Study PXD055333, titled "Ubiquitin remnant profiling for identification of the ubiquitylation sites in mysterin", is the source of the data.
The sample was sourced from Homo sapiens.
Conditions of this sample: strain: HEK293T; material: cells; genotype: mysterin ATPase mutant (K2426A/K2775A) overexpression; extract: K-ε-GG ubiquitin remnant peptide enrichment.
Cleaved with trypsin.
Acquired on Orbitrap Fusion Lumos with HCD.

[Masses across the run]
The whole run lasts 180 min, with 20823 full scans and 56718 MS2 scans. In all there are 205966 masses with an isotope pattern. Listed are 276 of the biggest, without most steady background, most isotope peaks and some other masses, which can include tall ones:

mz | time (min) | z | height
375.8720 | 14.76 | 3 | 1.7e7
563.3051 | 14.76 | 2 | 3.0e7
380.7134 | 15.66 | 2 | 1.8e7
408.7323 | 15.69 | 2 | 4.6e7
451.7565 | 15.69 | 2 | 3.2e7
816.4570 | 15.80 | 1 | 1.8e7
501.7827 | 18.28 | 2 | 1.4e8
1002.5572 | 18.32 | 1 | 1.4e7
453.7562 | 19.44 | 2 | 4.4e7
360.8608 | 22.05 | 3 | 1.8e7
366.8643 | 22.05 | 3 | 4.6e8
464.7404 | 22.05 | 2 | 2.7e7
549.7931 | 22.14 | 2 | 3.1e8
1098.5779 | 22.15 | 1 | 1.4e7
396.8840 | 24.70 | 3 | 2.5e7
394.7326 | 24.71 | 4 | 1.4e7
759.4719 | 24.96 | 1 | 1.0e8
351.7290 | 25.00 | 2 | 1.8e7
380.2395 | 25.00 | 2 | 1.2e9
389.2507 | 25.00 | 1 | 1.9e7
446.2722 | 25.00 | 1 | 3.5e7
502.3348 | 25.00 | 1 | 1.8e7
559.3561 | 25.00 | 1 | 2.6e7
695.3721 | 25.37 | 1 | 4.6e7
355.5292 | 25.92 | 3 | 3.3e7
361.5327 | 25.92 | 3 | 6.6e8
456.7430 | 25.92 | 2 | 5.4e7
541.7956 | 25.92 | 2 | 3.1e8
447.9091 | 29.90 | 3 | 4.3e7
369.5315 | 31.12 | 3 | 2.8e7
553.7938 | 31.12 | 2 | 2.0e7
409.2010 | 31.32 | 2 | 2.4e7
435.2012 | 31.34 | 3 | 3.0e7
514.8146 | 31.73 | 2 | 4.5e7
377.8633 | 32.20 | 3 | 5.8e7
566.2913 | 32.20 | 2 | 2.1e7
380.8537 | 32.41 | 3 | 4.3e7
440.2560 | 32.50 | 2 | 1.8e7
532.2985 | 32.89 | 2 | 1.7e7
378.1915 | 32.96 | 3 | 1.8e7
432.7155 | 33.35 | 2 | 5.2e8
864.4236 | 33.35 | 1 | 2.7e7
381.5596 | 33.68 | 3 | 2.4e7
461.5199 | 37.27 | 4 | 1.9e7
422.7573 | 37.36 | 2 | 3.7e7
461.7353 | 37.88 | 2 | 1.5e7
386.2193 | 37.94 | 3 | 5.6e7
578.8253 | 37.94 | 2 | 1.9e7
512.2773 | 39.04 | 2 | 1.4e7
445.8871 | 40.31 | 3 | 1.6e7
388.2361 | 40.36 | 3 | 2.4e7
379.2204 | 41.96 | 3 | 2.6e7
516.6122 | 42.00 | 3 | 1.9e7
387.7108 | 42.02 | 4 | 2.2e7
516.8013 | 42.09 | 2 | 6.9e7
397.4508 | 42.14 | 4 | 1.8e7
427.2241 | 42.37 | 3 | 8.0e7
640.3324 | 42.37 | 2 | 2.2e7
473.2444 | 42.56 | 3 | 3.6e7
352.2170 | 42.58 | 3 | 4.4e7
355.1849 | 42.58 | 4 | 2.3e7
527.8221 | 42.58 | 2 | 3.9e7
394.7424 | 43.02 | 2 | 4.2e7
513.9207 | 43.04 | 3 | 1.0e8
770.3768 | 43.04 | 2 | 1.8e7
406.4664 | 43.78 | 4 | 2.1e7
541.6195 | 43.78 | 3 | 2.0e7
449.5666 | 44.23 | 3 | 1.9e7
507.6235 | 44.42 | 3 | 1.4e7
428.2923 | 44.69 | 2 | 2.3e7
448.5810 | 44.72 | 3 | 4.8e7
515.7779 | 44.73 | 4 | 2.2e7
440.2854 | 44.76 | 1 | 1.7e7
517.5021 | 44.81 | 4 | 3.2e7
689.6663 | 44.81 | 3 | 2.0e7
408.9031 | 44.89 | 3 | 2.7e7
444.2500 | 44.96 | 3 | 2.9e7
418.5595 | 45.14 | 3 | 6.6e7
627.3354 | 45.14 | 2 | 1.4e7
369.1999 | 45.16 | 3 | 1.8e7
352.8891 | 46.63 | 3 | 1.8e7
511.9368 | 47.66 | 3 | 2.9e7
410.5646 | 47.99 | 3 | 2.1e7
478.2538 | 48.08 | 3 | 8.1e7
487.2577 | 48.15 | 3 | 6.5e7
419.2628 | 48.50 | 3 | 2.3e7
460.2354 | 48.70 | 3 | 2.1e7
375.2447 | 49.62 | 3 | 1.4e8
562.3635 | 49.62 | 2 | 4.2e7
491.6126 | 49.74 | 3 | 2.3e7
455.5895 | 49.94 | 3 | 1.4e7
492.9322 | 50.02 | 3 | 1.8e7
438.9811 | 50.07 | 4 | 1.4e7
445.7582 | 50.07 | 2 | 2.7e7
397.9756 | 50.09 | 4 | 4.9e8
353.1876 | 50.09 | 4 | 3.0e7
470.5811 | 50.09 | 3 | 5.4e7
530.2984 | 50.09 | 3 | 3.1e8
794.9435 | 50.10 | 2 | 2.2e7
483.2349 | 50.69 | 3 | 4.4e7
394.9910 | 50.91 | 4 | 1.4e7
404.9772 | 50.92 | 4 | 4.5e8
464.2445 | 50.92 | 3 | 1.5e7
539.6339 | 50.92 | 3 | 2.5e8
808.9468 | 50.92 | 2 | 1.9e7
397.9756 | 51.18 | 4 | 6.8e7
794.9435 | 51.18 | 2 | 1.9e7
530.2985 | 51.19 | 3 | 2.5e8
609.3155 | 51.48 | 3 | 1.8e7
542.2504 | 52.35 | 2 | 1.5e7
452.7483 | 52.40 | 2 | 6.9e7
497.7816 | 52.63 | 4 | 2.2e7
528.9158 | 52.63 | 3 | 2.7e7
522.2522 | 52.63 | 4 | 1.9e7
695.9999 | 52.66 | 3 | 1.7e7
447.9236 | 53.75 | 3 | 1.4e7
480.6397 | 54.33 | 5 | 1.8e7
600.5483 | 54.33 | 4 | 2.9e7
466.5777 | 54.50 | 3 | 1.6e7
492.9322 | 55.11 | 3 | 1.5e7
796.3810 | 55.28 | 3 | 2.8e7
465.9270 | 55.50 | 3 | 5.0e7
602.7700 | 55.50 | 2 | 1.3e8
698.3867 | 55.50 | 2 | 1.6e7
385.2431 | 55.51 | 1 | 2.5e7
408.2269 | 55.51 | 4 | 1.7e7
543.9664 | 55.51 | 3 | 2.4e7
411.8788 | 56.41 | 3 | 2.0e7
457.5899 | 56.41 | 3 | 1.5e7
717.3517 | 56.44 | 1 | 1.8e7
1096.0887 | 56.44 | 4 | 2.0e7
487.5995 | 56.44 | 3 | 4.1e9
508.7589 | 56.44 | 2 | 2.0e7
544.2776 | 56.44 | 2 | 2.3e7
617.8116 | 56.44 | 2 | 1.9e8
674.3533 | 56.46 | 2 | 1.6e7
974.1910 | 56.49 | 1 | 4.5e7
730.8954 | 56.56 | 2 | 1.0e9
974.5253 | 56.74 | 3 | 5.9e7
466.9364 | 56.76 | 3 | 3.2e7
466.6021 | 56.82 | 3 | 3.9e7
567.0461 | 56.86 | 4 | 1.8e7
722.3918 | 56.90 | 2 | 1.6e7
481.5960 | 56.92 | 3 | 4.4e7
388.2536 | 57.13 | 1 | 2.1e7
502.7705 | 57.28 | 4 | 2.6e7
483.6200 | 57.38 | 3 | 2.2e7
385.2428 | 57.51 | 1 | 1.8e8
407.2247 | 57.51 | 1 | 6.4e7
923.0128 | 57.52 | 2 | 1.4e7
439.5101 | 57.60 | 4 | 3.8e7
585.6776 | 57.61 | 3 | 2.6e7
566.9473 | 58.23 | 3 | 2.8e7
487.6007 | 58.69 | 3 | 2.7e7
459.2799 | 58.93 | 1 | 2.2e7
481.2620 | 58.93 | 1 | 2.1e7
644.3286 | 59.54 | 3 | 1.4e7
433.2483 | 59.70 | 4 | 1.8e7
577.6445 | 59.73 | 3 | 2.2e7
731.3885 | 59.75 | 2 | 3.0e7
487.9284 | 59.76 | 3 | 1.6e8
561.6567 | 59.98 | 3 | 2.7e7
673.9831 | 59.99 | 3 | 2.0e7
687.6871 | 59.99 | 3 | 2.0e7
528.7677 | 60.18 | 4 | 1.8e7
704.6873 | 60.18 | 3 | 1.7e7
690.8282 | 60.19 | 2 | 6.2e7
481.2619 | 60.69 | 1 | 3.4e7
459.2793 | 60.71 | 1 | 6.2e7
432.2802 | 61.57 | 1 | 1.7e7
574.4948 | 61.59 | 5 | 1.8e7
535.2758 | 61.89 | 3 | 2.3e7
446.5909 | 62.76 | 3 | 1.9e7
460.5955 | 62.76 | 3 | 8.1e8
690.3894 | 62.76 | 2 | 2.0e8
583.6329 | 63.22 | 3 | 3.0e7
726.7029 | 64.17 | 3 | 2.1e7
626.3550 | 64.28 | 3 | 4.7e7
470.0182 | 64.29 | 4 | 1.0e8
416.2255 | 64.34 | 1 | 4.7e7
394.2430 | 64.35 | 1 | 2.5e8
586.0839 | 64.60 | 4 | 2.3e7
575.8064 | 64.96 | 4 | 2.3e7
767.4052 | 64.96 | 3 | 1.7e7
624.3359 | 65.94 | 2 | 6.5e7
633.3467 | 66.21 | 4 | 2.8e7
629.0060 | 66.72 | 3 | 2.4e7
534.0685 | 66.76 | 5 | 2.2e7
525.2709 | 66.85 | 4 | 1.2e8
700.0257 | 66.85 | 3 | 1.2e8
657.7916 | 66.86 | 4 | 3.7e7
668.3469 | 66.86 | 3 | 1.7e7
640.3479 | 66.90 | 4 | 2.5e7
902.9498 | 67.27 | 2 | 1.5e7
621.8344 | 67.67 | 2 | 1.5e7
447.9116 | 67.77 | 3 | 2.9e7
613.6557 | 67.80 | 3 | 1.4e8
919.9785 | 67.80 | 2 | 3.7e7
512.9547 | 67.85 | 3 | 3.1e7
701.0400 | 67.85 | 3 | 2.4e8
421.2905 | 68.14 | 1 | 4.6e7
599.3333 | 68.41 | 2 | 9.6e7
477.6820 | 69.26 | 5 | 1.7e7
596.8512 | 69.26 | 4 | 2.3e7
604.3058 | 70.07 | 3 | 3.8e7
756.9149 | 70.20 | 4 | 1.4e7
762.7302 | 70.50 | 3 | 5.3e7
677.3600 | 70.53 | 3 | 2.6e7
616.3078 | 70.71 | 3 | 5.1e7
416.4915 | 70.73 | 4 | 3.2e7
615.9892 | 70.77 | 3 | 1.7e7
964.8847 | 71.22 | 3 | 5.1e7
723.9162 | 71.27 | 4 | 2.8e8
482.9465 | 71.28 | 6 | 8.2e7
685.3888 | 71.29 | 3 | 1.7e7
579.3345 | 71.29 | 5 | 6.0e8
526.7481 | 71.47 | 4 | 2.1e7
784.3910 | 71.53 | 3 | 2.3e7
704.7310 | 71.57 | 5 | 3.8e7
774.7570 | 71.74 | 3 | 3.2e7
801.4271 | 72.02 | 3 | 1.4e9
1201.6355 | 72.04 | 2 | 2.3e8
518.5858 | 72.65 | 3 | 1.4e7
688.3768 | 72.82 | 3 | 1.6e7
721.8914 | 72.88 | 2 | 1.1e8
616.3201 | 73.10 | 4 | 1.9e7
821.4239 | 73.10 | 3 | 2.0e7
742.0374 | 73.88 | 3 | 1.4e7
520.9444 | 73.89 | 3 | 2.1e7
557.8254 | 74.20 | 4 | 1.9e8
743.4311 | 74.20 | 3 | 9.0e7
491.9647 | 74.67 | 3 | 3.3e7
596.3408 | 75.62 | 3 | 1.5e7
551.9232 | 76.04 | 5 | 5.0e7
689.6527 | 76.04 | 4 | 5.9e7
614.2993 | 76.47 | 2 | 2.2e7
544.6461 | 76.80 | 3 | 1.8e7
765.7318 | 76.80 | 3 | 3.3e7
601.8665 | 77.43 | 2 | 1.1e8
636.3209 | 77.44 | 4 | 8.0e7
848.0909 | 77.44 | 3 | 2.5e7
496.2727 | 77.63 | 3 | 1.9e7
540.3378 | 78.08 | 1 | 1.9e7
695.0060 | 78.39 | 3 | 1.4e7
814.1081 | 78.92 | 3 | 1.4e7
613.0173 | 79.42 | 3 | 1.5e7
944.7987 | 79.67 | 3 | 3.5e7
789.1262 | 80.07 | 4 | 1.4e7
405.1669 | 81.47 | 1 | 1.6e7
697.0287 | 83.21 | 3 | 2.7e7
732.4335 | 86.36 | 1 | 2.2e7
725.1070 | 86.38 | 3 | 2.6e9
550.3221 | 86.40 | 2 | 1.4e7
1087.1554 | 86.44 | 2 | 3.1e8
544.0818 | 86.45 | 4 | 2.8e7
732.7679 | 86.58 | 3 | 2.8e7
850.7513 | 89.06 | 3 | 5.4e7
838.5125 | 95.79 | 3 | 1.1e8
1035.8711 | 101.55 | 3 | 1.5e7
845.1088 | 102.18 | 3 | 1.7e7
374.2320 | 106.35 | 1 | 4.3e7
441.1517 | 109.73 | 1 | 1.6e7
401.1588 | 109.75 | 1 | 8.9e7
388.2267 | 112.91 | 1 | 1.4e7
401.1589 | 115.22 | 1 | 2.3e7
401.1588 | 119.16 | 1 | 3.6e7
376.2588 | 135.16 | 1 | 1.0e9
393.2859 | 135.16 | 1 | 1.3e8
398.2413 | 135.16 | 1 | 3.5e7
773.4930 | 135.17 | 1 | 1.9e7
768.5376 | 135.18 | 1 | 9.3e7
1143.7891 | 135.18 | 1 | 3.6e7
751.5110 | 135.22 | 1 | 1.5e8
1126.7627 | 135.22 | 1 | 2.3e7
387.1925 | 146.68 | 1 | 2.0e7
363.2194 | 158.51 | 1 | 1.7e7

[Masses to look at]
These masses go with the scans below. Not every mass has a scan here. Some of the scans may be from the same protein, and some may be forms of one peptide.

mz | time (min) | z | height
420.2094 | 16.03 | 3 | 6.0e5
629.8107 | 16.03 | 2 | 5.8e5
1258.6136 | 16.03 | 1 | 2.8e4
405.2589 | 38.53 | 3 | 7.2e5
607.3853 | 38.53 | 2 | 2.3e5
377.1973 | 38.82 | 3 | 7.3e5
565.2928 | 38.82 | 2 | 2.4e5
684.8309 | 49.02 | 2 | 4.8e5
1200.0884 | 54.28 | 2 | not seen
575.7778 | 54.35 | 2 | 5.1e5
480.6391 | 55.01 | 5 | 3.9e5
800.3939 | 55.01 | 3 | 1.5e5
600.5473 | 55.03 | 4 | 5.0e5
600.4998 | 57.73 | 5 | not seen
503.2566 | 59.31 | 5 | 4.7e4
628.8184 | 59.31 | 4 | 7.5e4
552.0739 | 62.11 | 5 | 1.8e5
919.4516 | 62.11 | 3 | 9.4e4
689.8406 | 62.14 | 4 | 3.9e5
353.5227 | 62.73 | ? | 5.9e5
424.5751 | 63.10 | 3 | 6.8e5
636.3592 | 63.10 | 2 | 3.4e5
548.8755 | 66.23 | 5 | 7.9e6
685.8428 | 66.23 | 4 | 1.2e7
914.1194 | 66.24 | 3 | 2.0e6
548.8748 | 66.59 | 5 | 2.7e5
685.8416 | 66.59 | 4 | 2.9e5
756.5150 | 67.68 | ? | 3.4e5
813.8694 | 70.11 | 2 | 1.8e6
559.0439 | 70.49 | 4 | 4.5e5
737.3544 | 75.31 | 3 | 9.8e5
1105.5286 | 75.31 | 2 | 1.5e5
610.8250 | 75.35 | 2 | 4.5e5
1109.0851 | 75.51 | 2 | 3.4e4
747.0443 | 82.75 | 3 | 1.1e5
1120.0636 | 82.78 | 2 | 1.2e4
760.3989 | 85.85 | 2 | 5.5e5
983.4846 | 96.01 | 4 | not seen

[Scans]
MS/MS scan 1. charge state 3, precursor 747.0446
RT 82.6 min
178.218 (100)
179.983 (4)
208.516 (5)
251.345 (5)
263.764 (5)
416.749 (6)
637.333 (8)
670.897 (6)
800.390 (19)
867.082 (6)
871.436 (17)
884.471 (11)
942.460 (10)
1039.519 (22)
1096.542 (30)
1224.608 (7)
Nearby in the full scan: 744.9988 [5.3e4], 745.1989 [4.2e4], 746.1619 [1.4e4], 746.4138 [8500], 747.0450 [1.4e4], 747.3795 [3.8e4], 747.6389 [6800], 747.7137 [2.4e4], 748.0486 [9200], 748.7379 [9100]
Fragment annotation: 637.33 y5 | 800.39 y6 | 871.44 y7 | 884.47 b8 | 942.46 y8 | 1039.52 y9 | 1096.54 y10 | 1224.61 y11
Interpretation: AK(+114.04)TIVADAMQGPAAYSDLFR
Confidence: good
Other candidates: none close
Source protein: E3 ubiquitin-protein ligase RNF213 (RNF213, Q63HN8)

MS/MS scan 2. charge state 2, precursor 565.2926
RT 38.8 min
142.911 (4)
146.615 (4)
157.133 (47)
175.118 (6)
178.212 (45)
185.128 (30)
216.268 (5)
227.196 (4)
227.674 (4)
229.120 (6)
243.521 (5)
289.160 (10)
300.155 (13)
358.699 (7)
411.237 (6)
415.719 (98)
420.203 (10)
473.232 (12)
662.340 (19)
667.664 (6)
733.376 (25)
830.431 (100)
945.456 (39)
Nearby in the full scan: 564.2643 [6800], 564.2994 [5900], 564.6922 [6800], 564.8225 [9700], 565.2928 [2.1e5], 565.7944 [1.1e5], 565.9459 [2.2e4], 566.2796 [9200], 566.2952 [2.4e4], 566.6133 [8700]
Fragment annotation: 157.13 a2 | 175.12 y1 | 185.13 b2 | 229.12 int LD | 289.16 y2 | 300.16 b3 | 411.24 int PAK(+114.04) | 415.72 y6(2+) | 420.20 y3 | 473.23 y7(2+) | 662.34 y4 | 733.38 y5 | 830.43 y6 | 945.46 y7
Interpretation: ALDPAK(+114.04)MNR
Confidence: firm
Other candidates: none close
Source protein: E3 ubiquitin-protein ligase RNF213 (RNF213, Q63HN8)

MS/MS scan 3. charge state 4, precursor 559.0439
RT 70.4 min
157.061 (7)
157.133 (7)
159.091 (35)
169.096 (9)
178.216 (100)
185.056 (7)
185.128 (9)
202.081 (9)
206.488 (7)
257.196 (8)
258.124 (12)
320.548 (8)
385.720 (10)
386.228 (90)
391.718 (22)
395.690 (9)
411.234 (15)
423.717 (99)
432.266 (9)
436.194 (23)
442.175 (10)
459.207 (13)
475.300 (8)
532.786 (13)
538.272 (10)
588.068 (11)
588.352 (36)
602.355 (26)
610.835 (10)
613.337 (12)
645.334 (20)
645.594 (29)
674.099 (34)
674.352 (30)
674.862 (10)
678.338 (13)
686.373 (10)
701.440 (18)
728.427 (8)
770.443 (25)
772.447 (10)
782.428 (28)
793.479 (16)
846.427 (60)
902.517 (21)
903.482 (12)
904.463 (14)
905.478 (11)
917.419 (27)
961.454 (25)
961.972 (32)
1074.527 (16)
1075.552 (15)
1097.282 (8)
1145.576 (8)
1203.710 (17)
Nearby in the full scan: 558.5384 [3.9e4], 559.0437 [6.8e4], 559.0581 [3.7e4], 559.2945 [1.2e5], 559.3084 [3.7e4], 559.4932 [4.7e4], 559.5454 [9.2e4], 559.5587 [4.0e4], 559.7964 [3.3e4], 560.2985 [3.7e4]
Fragment annotation: 157.13 int AL-28 | 159.09 immonium W | 169.10 int PA | 185.13 int AL | 202.08 int SN | 257.20 a3 | 258.12 int WA | 386.23 b8-17(2+) | 391.72 y6-64(2+) | 411.23 int PAK(+114.04) | 423.72 y6(2+) | 432.27 b4 | 436.19 y3 | 588.35 b6 | 678.34 y4 | 701.44 b7 | 782.43 y6-64 | 846.43 y6 | 902.52 b9 | 961.45 y7 | 1074.53 y8 | 1145.58 y9
Interpretation: KVGFVGISNWALDPAK(+114.04)M(+15.99)NR
Confidence: firm
Other candidates: none close
Source protein: E3 ubiquitin-protein ligase RNF213 (RNF213, Q63HN8)

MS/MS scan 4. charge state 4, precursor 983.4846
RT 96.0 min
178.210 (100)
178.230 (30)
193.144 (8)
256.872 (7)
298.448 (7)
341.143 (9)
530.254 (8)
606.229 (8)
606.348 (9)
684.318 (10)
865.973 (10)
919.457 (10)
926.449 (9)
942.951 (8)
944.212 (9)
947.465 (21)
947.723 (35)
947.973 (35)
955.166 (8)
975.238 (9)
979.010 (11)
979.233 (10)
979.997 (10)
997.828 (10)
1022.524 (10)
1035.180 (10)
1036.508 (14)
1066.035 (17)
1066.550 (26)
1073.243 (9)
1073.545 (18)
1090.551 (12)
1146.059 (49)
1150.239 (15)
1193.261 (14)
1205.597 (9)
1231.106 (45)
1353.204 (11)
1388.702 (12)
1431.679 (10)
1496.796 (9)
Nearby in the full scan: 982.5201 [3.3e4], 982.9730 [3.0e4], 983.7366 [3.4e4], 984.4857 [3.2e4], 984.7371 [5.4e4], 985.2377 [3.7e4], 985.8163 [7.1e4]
Fragment annotation: 341.14 int PNE | 530.25 int ESAK(+114.04) | 684.32 int PNETEL | 947.47 y33(4+) | 947.72 y33(4+) iso1 | 947.97 y33(4+) iso2 | 979.01 y17(2+) | 979.23 precursor-17(4+) | 1022.52 y18(2+) | 1035.18 y27(3+) | 1066.04 y19(2+) | 1146.06 y20(2+) | 1231.11 y22(2+) | 1388.70 y12
Interpretation: GSPNETELIESAK(+114.04)GIC(+57.02)SSDILVQDRVQGYFASFAK
Confidence: tentative
Other candidates: none close
Source protein: E3 ubiquitin-protein ligase RNF213 (RNF213, Q63HN8), if the peptide is right

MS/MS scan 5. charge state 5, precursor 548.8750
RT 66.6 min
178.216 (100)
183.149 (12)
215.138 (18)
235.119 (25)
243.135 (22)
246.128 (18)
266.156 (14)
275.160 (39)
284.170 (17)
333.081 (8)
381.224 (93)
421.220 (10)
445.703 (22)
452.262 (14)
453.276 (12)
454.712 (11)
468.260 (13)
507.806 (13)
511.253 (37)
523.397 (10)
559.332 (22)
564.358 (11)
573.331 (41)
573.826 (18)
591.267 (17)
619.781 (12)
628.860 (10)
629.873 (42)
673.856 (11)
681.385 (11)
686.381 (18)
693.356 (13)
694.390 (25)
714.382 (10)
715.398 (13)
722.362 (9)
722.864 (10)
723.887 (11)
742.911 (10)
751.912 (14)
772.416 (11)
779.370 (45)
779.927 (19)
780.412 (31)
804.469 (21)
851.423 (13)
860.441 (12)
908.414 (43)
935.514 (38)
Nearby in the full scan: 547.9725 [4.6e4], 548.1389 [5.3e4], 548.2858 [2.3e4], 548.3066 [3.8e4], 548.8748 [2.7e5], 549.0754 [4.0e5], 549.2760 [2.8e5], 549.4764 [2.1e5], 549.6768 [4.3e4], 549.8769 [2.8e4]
Fragment annotation: 215.14 int TL | 235.12 int HP | 243.14 int LE | 275.16 y5(2+) | 284.17 y2 | 381.22 y3 | 445.70 y8-18(2+) | 452.26 y4 | 454.71 y8(2+) | 468.26 b7(2+) | 511.25 y9(2+) | 573.33 b9(2+) | 591.27 y10(2+) | 619.78 y11(2+) | 629.87 b10(2+) | 694.39 b11(2+) | 742.91 b12-18(2+) | 751.91 b12(2+) | 779.37 y7 | 780.41 b13(2+) | 804.47 int PLK(+114.04)TLH | 851.42 b14-18(2+) | 860.44 b14(2+) | 908.41 y8 | 935.51 b7
Interpretation: MPLK(+114.04)TLHPLLEDGC(+57.02)IEDDPAPHK
Confidence: firm
Other candidates: none close
Source protein: E3 ubiquitin-protein ligase RNF213 (RNF213, Q63HN8)

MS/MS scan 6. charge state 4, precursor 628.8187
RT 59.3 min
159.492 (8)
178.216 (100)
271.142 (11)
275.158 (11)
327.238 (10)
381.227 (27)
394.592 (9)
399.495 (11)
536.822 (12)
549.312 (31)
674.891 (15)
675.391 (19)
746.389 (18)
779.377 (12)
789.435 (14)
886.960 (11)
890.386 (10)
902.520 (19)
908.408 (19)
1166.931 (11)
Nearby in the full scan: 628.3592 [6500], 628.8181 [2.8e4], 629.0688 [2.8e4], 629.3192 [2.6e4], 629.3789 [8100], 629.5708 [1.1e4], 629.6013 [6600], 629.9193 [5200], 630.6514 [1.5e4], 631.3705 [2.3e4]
Relative to scan 5, the neutral mass is about 228.09 Da lighter. Recurring here: scan 5's y3, y5(2+), y7 and y8. Shifted by that mass, divided by the ion's charge: scan 5's b14(2+) to 746.39 (b12(2+) here).
Fragment annotation: 275.16 y5(2+) | 381.23 y3 | 549.31 y5 | 746.39 b12(2+) | 779.38 y7 | 890.39 y8-18 | 908.41 y8
Interpretation: LK(+114.04)TLHPLLEDGC(+57.02)IEDDPAPHK
Confidence: good
Other candidates: none close
Source protein: E3 ubiquitin-protein ligase RNF213 (RNF213, Q63HN8)

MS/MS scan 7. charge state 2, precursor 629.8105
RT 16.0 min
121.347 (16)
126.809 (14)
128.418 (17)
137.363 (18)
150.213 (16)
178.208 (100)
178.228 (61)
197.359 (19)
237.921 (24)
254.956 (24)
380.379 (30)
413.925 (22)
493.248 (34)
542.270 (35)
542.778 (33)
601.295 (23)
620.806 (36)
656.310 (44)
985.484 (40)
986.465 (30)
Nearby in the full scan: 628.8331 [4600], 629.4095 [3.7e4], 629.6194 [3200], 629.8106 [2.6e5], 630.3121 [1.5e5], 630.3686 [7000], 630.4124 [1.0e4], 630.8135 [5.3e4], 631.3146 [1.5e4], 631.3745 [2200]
Fragment annotation: 493.25 y7(2+) | 542.27 y4 | 542.78 y8(2+) | 620.81 precursor-18(2+) | 656.31 y5 | 985.48 y7
Interpretation: SSVSK(+114.04)NHTER
Confidence: good
Other candidates: none close
Source protein: E3 ubiquitin-protein ligase RNF213 (RNF213, Q63HN8)

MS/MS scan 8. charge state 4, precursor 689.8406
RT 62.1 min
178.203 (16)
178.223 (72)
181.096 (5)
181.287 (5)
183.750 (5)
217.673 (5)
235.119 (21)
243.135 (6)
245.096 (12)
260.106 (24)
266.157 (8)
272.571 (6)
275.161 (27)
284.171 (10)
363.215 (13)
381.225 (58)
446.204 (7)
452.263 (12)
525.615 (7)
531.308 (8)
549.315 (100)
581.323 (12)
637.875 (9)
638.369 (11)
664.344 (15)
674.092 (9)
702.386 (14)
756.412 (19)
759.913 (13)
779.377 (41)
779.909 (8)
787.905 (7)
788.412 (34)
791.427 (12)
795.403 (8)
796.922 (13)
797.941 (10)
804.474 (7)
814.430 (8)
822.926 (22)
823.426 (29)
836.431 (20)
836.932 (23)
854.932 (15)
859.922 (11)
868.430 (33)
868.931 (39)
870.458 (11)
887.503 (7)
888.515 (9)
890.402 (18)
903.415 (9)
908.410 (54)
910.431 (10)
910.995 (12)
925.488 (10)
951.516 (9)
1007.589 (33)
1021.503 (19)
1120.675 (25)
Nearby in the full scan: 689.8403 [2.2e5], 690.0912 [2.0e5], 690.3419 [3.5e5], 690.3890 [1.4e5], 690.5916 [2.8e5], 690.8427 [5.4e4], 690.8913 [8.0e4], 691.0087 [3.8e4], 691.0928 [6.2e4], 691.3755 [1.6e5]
Compared with scan 5, this peptide measures about 15.99 Da heavier. The peaks in common include that scan's y2, y3, y4, y5(2+), y7 and y8. Moved by the same mass, divided by the ion's charge: scan 5's b7 to 951.52, b9(2+) to 581.32, b10(2+) to 637.88, b11(2+) to 702.39, b12(2+) to 759.91.
Fragment annotation: 181.10 b2-64 | 235.12 int HP | 243.14 int LE | 245.10 b2 | 275.16 y5(2+) | 284.17 y2 | 363.22 y3-18 | 381.23 y3 | 446.20 y8-17(2+) | 452.26 y4 | 549.32 y5 | 581.32 b9(2+) | 637.88 b10(2+) | 664.34 y6 | 702.39 b11(2+) | 759.91 b12(2+) | 779.38 y7 | 779.91 b13-17(2+) | 788.41 b13(2+) | 804.47 int PLK(+114.04)TLH | 859.92 b14-17(2+) | 868.43 b14(2+) | 868.93 b14(2+) iso1 | 890.40 y8-18 | 903.42 y16(2+) | 908.41 y8 | 951.52 b7 | 1021.50 y9
Interpretation: M(+15.99)PLK(+114.04)TLHPLLEDGC(+57.02)IEDDPAPHK
Confidence: firm
Other candidates: none close
Source protein: E3 ubiquitin-protein ligase RNF213 (RNF213, Q63HN8)

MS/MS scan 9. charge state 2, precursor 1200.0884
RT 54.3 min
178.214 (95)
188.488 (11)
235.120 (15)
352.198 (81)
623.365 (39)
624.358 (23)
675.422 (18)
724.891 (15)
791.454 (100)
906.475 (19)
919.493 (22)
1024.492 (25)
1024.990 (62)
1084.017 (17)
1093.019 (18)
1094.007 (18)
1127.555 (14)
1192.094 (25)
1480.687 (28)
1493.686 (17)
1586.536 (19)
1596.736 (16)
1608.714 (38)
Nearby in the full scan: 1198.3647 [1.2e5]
Fragment annotation: 235.12 int HP | 352.20 b3 | 623.37 y4 | 675.42 b6 | 791.45 y6 | 906.48 y7 | 919.49 b8 | 1024.49 y17(2+) | 1084.02 y18-18(2+) | 1093.02 y18(2+) | 1480.69 y12 | 1493.69 b13 | 1608.71 b14
Interpretation: TLHPLLEDGC(+57.02)IEDDPAPHK(+114.04)K
Confidence: good
Other candidates: none close
Source protein: E3 ubiquitin-protein ligase RNF213 (RNF213, Q63HN8)

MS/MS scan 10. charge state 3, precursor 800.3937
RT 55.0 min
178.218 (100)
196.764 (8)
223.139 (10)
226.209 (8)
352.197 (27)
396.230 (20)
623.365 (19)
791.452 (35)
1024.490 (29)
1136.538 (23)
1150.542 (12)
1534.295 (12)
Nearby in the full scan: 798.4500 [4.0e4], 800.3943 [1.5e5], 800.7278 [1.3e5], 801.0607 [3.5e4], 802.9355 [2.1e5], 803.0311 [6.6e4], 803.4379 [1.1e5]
Same neutral mass as scan 9, at another charge. Shared peaks include that scan's b3, y4, y6 and y17(2+).
Fragment annotation: 352.20 b3 | 396.23 y6(2+) | 623.37 y4 | 791.45 y6 | 1024.49 y17(2+) | 1136.54 b10 | 1150.54 y9
Interpretation: TLHPLLEDGC(+57.02)IEDDPAPHK(+114.04)K
Confidence: good
Other candidates: none close
Source protein: E3 ubiquitin-protein ligase RNF213 (RNF213, Q63HN8)

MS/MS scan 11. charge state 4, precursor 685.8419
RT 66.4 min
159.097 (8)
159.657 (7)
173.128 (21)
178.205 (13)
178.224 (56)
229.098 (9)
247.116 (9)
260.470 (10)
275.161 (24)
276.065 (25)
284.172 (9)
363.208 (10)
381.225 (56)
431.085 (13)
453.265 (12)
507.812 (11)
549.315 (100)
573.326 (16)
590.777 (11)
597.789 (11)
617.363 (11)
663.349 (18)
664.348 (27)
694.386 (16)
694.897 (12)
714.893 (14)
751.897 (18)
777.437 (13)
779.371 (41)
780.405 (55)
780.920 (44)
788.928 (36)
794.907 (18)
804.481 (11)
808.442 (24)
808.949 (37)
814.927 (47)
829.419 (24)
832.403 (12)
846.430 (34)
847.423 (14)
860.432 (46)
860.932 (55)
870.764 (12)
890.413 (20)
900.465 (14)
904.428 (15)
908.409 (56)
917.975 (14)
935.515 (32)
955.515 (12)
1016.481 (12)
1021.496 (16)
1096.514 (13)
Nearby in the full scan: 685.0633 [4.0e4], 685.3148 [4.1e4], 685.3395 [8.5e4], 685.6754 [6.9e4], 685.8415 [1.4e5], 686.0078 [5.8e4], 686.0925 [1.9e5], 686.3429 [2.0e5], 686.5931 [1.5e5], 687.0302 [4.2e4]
Same neutral mass as scan 5, at another charge and at about the same time. Shared peaks include scan 5's b12(2+), b13(2+), b14(2+), y2, y3, y5(2+), y7 and y8.
Fragment annotation: 229.10 b2 | 275.16 y5(2+) | 284.17 y2 | 381.23 y3 | 549.32 y5 | 573.33 b9(2+) | 664.35 y6 | 694.39 b11(2+) | 751.90 b12(2+) | 779.37 y7 | 780.41 b13(2+) | 860.43 b14(2+) | 860.93 b14(2+) iso1 | 890.41 y8-18 | 908.41 y8 | 935.52 b7 | 1021.50 y9 | 1096.51 b18(2+)
Interpretation: MPLK(+114.04)TLHPLLEDGC(+57.02)IEDDPAPHK
Confidence: firm
Other candidates: none close
Source protein: E3 ubiquitin-protein ligase RNF213 (RNF213, Q63HN8)

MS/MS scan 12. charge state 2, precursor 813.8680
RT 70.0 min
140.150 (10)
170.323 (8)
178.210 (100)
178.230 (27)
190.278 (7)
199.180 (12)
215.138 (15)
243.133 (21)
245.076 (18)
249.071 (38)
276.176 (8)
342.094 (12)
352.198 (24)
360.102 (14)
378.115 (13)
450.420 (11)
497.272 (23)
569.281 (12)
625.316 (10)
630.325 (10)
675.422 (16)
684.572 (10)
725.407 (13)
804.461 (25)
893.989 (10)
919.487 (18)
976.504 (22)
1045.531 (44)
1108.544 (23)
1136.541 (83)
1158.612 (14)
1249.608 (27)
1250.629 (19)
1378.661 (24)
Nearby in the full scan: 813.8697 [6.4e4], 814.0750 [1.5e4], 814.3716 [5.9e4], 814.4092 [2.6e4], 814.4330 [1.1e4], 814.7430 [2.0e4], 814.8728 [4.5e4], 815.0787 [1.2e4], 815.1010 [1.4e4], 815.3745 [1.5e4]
Against scan 10, this peptide measures about 772.44 Da lighter. Recurring here: that scan's b3 and b10. Moved by the same mass: that scan's y9 to 378.12 (y3 here).
Fragment annotation: 215.14 b2 | 243.13 int LE | 245.08 int ED | 249.07 y2 | 352.20 b3 | 360.10 y3-18 | 378.12 y3 | 625.32 b11(2+) | 675.42 b6 | 804.46 b7 | 919.49 b8 | 976.50 b9 | 1108.54 a10 | 1136.54 b10 | 1378.66 b12
Interpretation: TLHPLLEDGC(+57.02)IEDD
Confidence: firm
Other candidates: none close
Source protein: E3 ubiquitin-protein ligase RNF213 (RNF213, Q63HN8)

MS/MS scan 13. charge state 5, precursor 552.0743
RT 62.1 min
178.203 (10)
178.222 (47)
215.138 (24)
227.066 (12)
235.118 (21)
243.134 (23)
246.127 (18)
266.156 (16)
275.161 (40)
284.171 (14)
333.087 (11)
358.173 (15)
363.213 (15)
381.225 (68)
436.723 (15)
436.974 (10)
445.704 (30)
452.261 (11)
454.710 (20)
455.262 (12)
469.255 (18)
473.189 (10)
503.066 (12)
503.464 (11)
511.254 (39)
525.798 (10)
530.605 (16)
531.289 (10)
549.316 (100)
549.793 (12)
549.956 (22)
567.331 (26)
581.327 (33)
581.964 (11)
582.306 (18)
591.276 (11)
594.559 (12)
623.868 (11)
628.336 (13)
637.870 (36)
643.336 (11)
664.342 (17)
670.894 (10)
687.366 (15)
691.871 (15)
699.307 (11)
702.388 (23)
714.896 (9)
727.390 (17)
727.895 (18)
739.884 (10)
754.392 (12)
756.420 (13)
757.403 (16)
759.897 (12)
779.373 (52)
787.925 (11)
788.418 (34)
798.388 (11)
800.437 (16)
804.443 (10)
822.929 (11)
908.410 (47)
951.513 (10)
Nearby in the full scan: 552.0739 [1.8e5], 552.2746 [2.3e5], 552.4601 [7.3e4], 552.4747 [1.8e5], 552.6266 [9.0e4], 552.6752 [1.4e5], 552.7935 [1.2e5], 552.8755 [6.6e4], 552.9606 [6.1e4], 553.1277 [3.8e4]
Same neutral mass as scan 8, in a different charge state and at about the same time. Recurring here: that scan's y2, y3, y4, y5, y5(2+), y6, y7 and y8.
Fragment annotation: 215.14 int TL | 235.12 int HP | 243.13 int LE | 275.16 y5(2+) | 284.17 y2 | 333.09 int DGC(+57.02) | 358.17 b3 | 363.21 y3-18 | 381.23 y3 | 445.70 y8-18(2+) | 452.26 y4 | 454.71 y8(2+) | 473.19 int IEDD | 511.25 y9(2+) | 549.32 y5 | 581.33 b9(2+) | 582.31 b4-18 | 591.28 y10(2+) | 637.87 b10(2+) | 664.34 y6 | 702.39 b11(2+) | 759.90 b12(2+) | 779.37 y7 | 788.42 b13(2+) | 908.41 y8 | 951.51 b7
Interpretation: M(+15.99)PLK(+114.04)TLHPLLEDGC(+57.02)IEDDPAPHK
Confidence: firm
Other candidates: none close
Source protein: E3 ubiquitin-protein ligase RNF213 (RNF213, Q63HN8)

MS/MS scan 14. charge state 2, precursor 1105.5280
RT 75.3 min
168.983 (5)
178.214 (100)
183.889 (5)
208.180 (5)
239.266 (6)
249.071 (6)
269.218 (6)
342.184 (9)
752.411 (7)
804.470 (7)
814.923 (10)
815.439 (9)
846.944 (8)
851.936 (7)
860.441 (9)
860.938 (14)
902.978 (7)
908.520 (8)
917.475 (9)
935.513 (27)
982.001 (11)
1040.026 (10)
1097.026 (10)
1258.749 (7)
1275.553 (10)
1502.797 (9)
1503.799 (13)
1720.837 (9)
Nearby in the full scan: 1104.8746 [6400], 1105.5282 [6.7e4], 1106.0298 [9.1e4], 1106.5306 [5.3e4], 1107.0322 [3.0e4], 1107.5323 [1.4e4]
Relative to scan 11, the neutral mass is about 530.30 Da lighter. The peaks in common include that scan's b7 and b14(2+). Moved by the same mass: that scan's y7 to 249.07 (y2 here).
Fragment annotation: 249.07 y2 | 342.18 b3 | 860.44 b14(2+) | 860.94 b14(2+) iso1 | 935.51 b7 | 1040.03 y17(2+) | 1097.03 precursor-17(2+) | 1258.75 b10 | 1275.55 y11 | 1502.80 b12 | 1503.80 b12 iso1
Interpretation: MPLK(+114.04)TLHPLLEDGC(+57.02)IEDD
Confidence: good
Other candidates: none close
Source protein: E3 ubiquitin-protein ligase RNF213 (RNF213, Q63HN8)

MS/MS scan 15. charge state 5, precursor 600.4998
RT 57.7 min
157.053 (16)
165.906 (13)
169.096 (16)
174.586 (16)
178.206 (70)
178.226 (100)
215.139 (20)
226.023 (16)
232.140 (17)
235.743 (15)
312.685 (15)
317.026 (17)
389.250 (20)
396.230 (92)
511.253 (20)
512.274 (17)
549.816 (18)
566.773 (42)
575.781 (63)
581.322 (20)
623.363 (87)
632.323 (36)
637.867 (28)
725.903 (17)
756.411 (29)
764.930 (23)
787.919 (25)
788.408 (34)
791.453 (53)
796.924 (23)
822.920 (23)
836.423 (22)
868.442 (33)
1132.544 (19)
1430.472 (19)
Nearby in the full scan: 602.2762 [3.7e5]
Fragment annotation: 169.10 int PA | 215.14 int TL | 232.14 y5(3+) | 389.25 y2 | 396.23 y6(2+) | 511.25 y8(2+) | 566.77 y9-18(2+) | 575.78 y9(2+) | 581.32 b9(2+) | 623.36 y4 | 632.32 y10(2+) | 637.87 b10(2+) | 788.41 b13(2+) | 791.45 y6 | 868.44 b14(2+) | 1132.54 y9-18
Interpretation: M(+15.99)PLK(+114.04)TLHPLLEDGC(+57.02)IEDDPAPHK(+114.04)K
Confidence: speculative
Other candidates: M(+15.99)PLK(+114.04)TLHPLLEDGC(+57.02)IEDDPAPHKK(+114.04) - speculative
The doubt is over which residue is modified.
Source protein: E3 ubiquitin-protein ligase RNF213 (RNF213, Q63HN8), if the peptide is right

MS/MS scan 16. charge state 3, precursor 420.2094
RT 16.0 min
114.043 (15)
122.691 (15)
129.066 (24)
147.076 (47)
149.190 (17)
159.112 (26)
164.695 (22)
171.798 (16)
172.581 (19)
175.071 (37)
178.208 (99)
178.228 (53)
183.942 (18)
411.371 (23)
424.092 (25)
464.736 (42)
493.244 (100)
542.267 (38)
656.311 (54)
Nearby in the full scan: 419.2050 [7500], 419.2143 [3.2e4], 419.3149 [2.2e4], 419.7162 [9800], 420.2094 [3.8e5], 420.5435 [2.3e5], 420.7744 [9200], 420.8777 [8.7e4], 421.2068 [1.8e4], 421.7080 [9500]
The same neutral mass as scan 7, at another charge and at about the same time. The peaks in common include scan 7's y4, y5 and y7(2+).
Fragment annotation: 147.08 a2 | 175.07 b2 | 493.24 y7(2+) | 542.27 y4 | 656.31 y5
Interpretation: SSVSK(+114.04)NHTER
Confidence: good
Other candidates: none close
Source protein: E3 ubiquitin-protein ligase RNF213 (RNF213, Q63HN8)

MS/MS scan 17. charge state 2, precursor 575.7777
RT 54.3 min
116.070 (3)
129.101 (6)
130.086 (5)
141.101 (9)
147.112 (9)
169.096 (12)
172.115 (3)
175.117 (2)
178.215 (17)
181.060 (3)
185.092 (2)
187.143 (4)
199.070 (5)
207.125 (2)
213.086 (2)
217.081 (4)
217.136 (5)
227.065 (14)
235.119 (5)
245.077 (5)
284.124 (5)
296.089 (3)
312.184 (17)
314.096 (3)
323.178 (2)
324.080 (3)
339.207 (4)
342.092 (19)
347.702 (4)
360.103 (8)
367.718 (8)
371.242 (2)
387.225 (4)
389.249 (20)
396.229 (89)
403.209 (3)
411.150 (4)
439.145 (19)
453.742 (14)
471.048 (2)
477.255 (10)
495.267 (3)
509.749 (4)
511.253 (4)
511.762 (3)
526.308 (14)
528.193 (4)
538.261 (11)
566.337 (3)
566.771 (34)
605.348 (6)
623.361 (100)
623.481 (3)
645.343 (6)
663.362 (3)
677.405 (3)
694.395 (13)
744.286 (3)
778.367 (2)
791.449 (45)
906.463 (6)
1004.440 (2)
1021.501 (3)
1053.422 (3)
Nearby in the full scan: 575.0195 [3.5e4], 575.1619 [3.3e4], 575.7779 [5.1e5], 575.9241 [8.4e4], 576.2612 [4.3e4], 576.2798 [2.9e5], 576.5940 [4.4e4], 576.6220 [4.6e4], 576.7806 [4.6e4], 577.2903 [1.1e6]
Against scan 10, this peptide measures about 1248.62 Da lighter. The peaks in common include that scan's y4, y6 and y6(2+).
Fragment annotation: 129.10 y1-18 | 130.09 y1-17 | 141.10 int PA-28 | 147.11 y1 | 169.10 int PA | 185.09 int DP-28 | 207.13 int PH-28 | 213.09 int DP | 217.08 a2 | 227.07 b2-18 | 235.12 int PH | 245.08 b2 | 284.12 int DPA | 312.18 y4(2+) | 342.09 b3-18 | 347.70 y5(2+) | 360.10 b3 | 389.25 y2 | 396.23 y6(2+) | 403.21 int PAPH | 439.15 b4-18 | 453.74 y7(2+) | 477.26 int PHK(+114.04) | 511.25 y8(2+) | 526.31 y3 | 528.19 b5 | 566.77 precursor-18(2+) | 605.35 y4-18 | 623.36 y4 | 645.34 int PAPHK(+114.04) | 694.40 y5 | 744.29 b7-18 | 791.45 y6 | 1004.44 b8 | 1021.50 y8
Interpretation: EDDPAPHK(+114.04)K
Confidence: firm
Other candidates: none close
Source protein: E3 ubiquitin-protein ligase RNF213 (RNF213, Q63HN8)

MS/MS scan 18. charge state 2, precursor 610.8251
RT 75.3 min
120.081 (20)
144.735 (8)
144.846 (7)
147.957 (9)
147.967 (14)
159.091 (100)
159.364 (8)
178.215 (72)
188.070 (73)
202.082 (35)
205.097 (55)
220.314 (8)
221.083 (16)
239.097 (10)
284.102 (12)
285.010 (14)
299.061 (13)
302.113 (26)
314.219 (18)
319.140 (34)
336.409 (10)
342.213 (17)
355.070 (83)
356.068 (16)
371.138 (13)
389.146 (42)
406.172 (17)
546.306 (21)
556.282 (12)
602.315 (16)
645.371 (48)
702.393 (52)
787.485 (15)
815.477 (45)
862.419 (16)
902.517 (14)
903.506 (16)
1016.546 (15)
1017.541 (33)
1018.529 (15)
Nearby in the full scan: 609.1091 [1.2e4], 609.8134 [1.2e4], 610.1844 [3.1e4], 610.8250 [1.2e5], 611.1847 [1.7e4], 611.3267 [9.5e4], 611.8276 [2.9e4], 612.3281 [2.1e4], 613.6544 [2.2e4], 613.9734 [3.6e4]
Fragment annotation: 120.08 immonium F | 159.09 immonium W | 202.08 int SN | 205.10 y1 | 302.11 y2-17 | 314.22 a2 | 319.14 y2 | 342.21 b2 | 389.15 y3-17 | 406.17 y3 | 546.31 b4 | 602.32 precursor-17(2+) | 645.37 b5 | 702.39 b6 | 787.49 a7 | 815.48 b7 | 902.52 b8 | 1016.55 b9
Interpretation: K(+114.04)VGFVGISNW
Confidence: firm
Other candidates: none close
Source protein: E3 ubiquitin-protein ligase RNF213 (RNF213, Q63HN8)

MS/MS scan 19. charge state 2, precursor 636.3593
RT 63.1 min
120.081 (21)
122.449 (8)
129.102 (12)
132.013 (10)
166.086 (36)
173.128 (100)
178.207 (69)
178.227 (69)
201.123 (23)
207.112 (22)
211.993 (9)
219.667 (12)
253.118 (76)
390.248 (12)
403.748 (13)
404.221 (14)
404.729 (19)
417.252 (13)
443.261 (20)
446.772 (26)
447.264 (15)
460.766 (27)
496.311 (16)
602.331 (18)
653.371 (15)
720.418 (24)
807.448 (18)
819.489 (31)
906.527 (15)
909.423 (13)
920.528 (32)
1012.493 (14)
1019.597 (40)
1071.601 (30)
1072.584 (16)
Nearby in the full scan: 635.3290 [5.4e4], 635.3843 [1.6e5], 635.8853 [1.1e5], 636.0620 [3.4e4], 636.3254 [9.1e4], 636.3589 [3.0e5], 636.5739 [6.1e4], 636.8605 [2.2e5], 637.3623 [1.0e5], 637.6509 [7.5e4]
Fragment annotation: 120.08 immonium F | 166.09 y1 | 173.13 a2 | 201.12 b2 | 253.12 y2 | 404.22 b6(2+) | 443.26 b3 | 447.26 y4-18 | 460.77 b7(2+) | 602.33 y5 | 807.45 b6 | 920.53 b7 | 1019.60 b8 | 1071.60 y8
Interpretation: SLK(+114.04)QVHLVSF
Confidence: firm
Other candidates: none close
Source protein: E3 ubiquitin-protein ligase RNF213 (RNF213, Q63HN8)

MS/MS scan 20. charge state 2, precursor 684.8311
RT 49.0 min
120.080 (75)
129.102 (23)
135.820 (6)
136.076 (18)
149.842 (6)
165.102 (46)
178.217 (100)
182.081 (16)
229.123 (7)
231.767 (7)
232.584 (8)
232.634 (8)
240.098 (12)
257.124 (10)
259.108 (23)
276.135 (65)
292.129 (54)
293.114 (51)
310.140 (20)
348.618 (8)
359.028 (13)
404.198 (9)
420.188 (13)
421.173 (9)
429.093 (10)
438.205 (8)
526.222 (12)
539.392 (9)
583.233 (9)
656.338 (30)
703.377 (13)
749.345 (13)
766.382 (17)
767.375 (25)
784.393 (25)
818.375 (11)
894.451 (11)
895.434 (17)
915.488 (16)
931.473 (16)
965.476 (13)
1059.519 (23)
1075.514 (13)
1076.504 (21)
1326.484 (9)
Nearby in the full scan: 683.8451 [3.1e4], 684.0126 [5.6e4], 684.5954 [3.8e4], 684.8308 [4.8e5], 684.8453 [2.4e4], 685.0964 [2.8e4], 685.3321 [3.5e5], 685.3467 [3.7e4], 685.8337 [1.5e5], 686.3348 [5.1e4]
Fragment annotation: 120.08 immonium F | 136.08 immonium Y | 182.08 y1 | 257.12 int QQ | 259.11 b2-17 | 276.14 b2 | 292.13 y2-18 | 293.11 y2-17 | 310.14 y2 | 404.20 b3 | 420.19 y3-18 | 421.17 y3-17 | 438.21 y3 | 818.38 b6 | 931.47 b7 | 965.48 y7 | 1059.52 b8 | 1075.51 y8-18 | 1076.50 y8-17
Interpretation: FQQGK(+114.04)DLQQY
Confidence: firm
Other candidates: none close
Source protein: E3 ubiquitin-protein ligase RNF213 (RNF213, Q63HN8)

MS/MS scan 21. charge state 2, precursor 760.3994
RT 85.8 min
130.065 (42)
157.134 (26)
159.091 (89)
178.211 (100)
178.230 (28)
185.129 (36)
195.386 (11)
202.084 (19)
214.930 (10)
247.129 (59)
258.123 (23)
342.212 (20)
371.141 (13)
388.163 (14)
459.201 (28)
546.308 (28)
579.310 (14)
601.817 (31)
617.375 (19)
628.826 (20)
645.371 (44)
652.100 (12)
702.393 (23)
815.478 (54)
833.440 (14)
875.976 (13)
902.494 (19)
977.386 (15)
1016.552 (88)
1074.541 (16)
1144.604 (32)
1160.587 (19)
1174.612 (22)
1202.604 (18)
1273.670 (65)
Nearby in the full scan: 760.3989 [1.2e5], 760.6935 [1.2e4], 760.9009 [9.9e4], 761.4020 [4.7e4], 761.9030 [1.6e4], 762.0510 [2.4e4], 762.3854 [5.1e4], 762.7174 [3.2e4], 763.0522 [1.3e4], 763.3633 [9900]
Relative to scan 18, the neutral mass is about 299.15 Da heavier. Shared peaks include that scan's b2, b4, b5, b6, b7 and b9.
Fragment annotation: 157.13 int AL-28 | 159.09 immonium W | 185.13 int AL | 202.08 int SN | 247.13 y2 | 258.12 int WA | 342.21 b2 | 388.16 int SNW | 459.20 int SNWA | 546.31 b4 | 601.82 b10(2+) | 617.38 a5 | 628.83 b11-17(2+) | 645.37 b5 | 702.39 b6 | 815.48 b7 | 1016.55 b9 | 1273.67 b11
Interpretation: K(+114.04)VGFVGISNWALD
Confidence: firm
Other candidates: none close
Source protein: E3 ubiquitin-protein ligase RNF213 (RNF213, Q63HN8)

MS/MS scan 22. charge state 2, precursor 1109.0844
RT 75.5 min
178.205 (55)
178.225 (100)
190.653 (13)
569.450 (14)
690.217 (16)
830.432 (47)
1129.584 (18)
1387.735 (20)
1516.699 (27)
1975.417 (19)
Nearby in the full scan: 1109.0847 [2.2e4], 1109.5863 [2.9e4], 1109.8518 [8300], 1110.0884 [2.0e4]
Fragment annotation: 830.43 y6 | 1129.58 y9 | 1387.74 b13
Interpretation: KVGFVGISNWALDPAK(+114.04)MNR
Confidence: tentative
Other candidates: none close
Source protein: E3 ubiquitin-protein ligase RNF213 (RNF213, Q63HN8), if the peptide is right

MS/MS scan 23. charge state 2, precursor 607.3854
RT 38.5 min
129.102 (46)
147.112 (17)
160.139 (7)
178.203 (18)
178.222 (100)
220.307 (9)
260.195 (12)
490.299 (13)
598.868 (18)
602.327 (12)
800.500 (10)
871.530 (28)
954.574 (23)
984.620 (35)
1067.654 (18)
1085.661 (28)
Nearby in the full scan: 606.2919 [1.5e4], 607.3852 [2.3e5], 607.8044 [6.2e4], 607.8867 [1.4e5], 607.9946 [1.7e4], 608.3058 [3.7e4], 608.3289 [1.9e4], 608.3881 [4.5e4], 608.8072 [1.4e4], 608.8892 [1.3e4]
Fragment annotation: 129.10 y1-18 | 147.11 y1 | 260.20 y2 | 598.87 precursor-17(2+) | 800.50 y6 | 871.53 y7 | 954.57 b8 | 984.62 y8 | 1067.65 b9 | 1085.66 y9
Interpretation: KTIAK(+114.04)NLALK
Confidence: firm
Other candidates: none close
Source protein: E3 ubiquitin-protein ligase RNF213 (RNF213, Q63HN8)

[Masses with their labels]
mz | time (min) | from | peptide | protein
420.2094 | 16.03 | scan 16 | SSVSK(+114.04)NHTER | RNF213
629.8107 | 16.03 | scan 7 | SSVSK(+114.04)NHTER | RNF213
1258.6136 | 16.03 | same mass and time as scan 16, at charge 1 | SSVSK(+114.04)NHTER | RNF213
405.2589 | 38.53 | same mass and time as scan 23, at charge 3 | KTIAK(+114.04)NLALK | RNF213
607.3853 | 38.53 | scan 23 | KTIAK(+114.04)NLALK | RNF213
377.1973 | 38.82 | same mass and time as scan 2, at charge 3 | ALDPAK(+114.04)MNR | RNF213
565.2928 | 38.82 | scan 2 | ALDPAK(+114.04)MNR | RNF213
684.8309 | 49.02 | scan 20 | FQQGK(+114.04)DLQQY | RNF213
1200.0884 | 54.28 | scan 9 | TLHPLLEDGC(+57.02)IEDDPAPHK(+114.04)K | RNF213
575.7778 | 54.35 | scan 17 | EDDPAPHK(+114.04)K | RNF213
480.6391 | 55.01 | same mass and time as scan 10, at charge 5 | TLHPLLEDGC(+57.02)IEDDPAPHK(+114.04)K | RNF213
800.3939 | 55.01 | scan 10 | TLHPLLEDGC(+57.02)IEDDPAPHK(+114.04)K | RNF213
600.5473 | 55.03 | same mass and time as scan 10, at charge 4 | TLHPLLEDGC(+57.02)IEDDPAPHK(+114.04)K | RNF213
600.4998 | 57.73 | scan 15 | M(+15.99)PLK(+114.04)TLHPLLEDGC(+57.02)IEDDPAPHK(+114.04)K (only a guess) | RNF213, if the peptide is right
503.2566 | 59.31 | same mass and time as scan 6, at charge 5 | LK(+114.04)TLHPLLEDGC(+57.02)IEDDPAPHK | RNF213
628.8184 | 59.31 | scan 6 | LK(+114.04)TLHPLLEDGC(+57.02)IEDDPAPHK | RNF213
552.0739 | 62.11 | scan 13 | M(+15.99)PLK(+114.04)TLHPLLEDGC(+57.02)IEDDPAPHK | RNF213
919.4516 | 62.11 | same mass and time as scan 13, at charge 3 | M(+15.99)PLK(+114.04)TLHPLLEDGC(+57.02)IEDDPAPHK | RNF213
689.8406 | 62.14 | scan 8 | M(+15.99)PLK(+114.04)TLHPLLEDGC(+57.02)IEDDPAPHK | RNF213
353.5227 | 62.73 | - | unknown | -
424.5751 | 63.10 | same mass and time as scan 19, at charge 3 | SLK(+114.04)QVHLVSF | RNF213
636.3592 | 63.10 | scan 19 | SLK(+114.04)QVHLVSF | RNF213
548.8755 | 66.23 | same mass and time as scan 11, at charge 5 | MPLK(+114.04)TLHPLLEDGC(+57.02)IEDDPAPHK | RNF213
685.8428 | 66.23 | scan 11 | MPLK(+114.04)TLHPLLEDGC(+57.02)IEDDPAPHK | RNF213
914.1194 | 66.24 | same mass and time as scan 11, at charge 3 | MPLK(+114.04)TLHPLLEDGC(+57.02)IEDDPAPHK | RNF213
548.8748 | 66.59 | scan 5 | MPLK(+114.04)TLHPLLEDGC(+57.02)IEDDPAPHK | RNF213
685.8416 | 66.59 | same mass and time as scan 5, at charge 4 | MPLK(+114.04)TLHPLLEDGC(+57.02)IEDDPAPHK | RNF213
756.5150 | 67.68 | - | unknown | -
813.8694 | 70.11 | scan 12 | TLHPLLEDGC(+57.02)IEDD | RNF213
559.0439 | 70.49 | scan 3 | KVGFVGISNWALDPAK(+114.04)M(+15.99)NR | RNF213
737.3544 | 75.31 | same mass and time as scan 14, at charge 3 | MPLK(+114.04)TLHPLLEDGC(+57.02)IEDD | RNF213
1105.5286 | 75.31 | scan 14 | MPLK(+114.04)TLHPLLEDGC(+57.02)IEDD | RNF213
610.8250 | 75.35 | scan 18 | K(+114.04)VGFVGISNW | RNF213
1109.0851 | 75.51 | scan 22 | KVGFVGISNWALDPAK(+114.04)MNR (uncertain) | RNF213, if the peptide is right
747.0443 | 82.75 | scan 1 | AK(+114.04)TIVADAMQGPAAYSDLFR | RNF213
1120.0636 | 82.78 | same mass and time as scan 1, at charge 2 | AK(+114.04)TIVADAMQGPAAYSDLFR | RNF213
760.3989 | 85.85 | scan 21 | K(+114.04)VGFVGISNWALD | RNF213
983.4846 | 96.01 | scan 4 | GSPNETELIESAK(+114.04)GIC(+57.02)SSDILVQDRVQGYFASFAK (uncertain) | RNF213, if the peptide is right

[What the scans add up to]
- Scans 1, 2, 3, 5, 6, 7, 8, 9, 10, 11, 12, 13, 14, 16, 17, 18, 19, 20, 21 and 23: 15 peptides of E3 ubiquitin-protein ligase RNF213 (RNF213, Q63HN8). These scans cover residues 2669-2678, 2740-2749, 2778-2807, 2828-2837 and 2855-2896 of its 5207 residues. Scans 4, 15 and 22 may belong here too.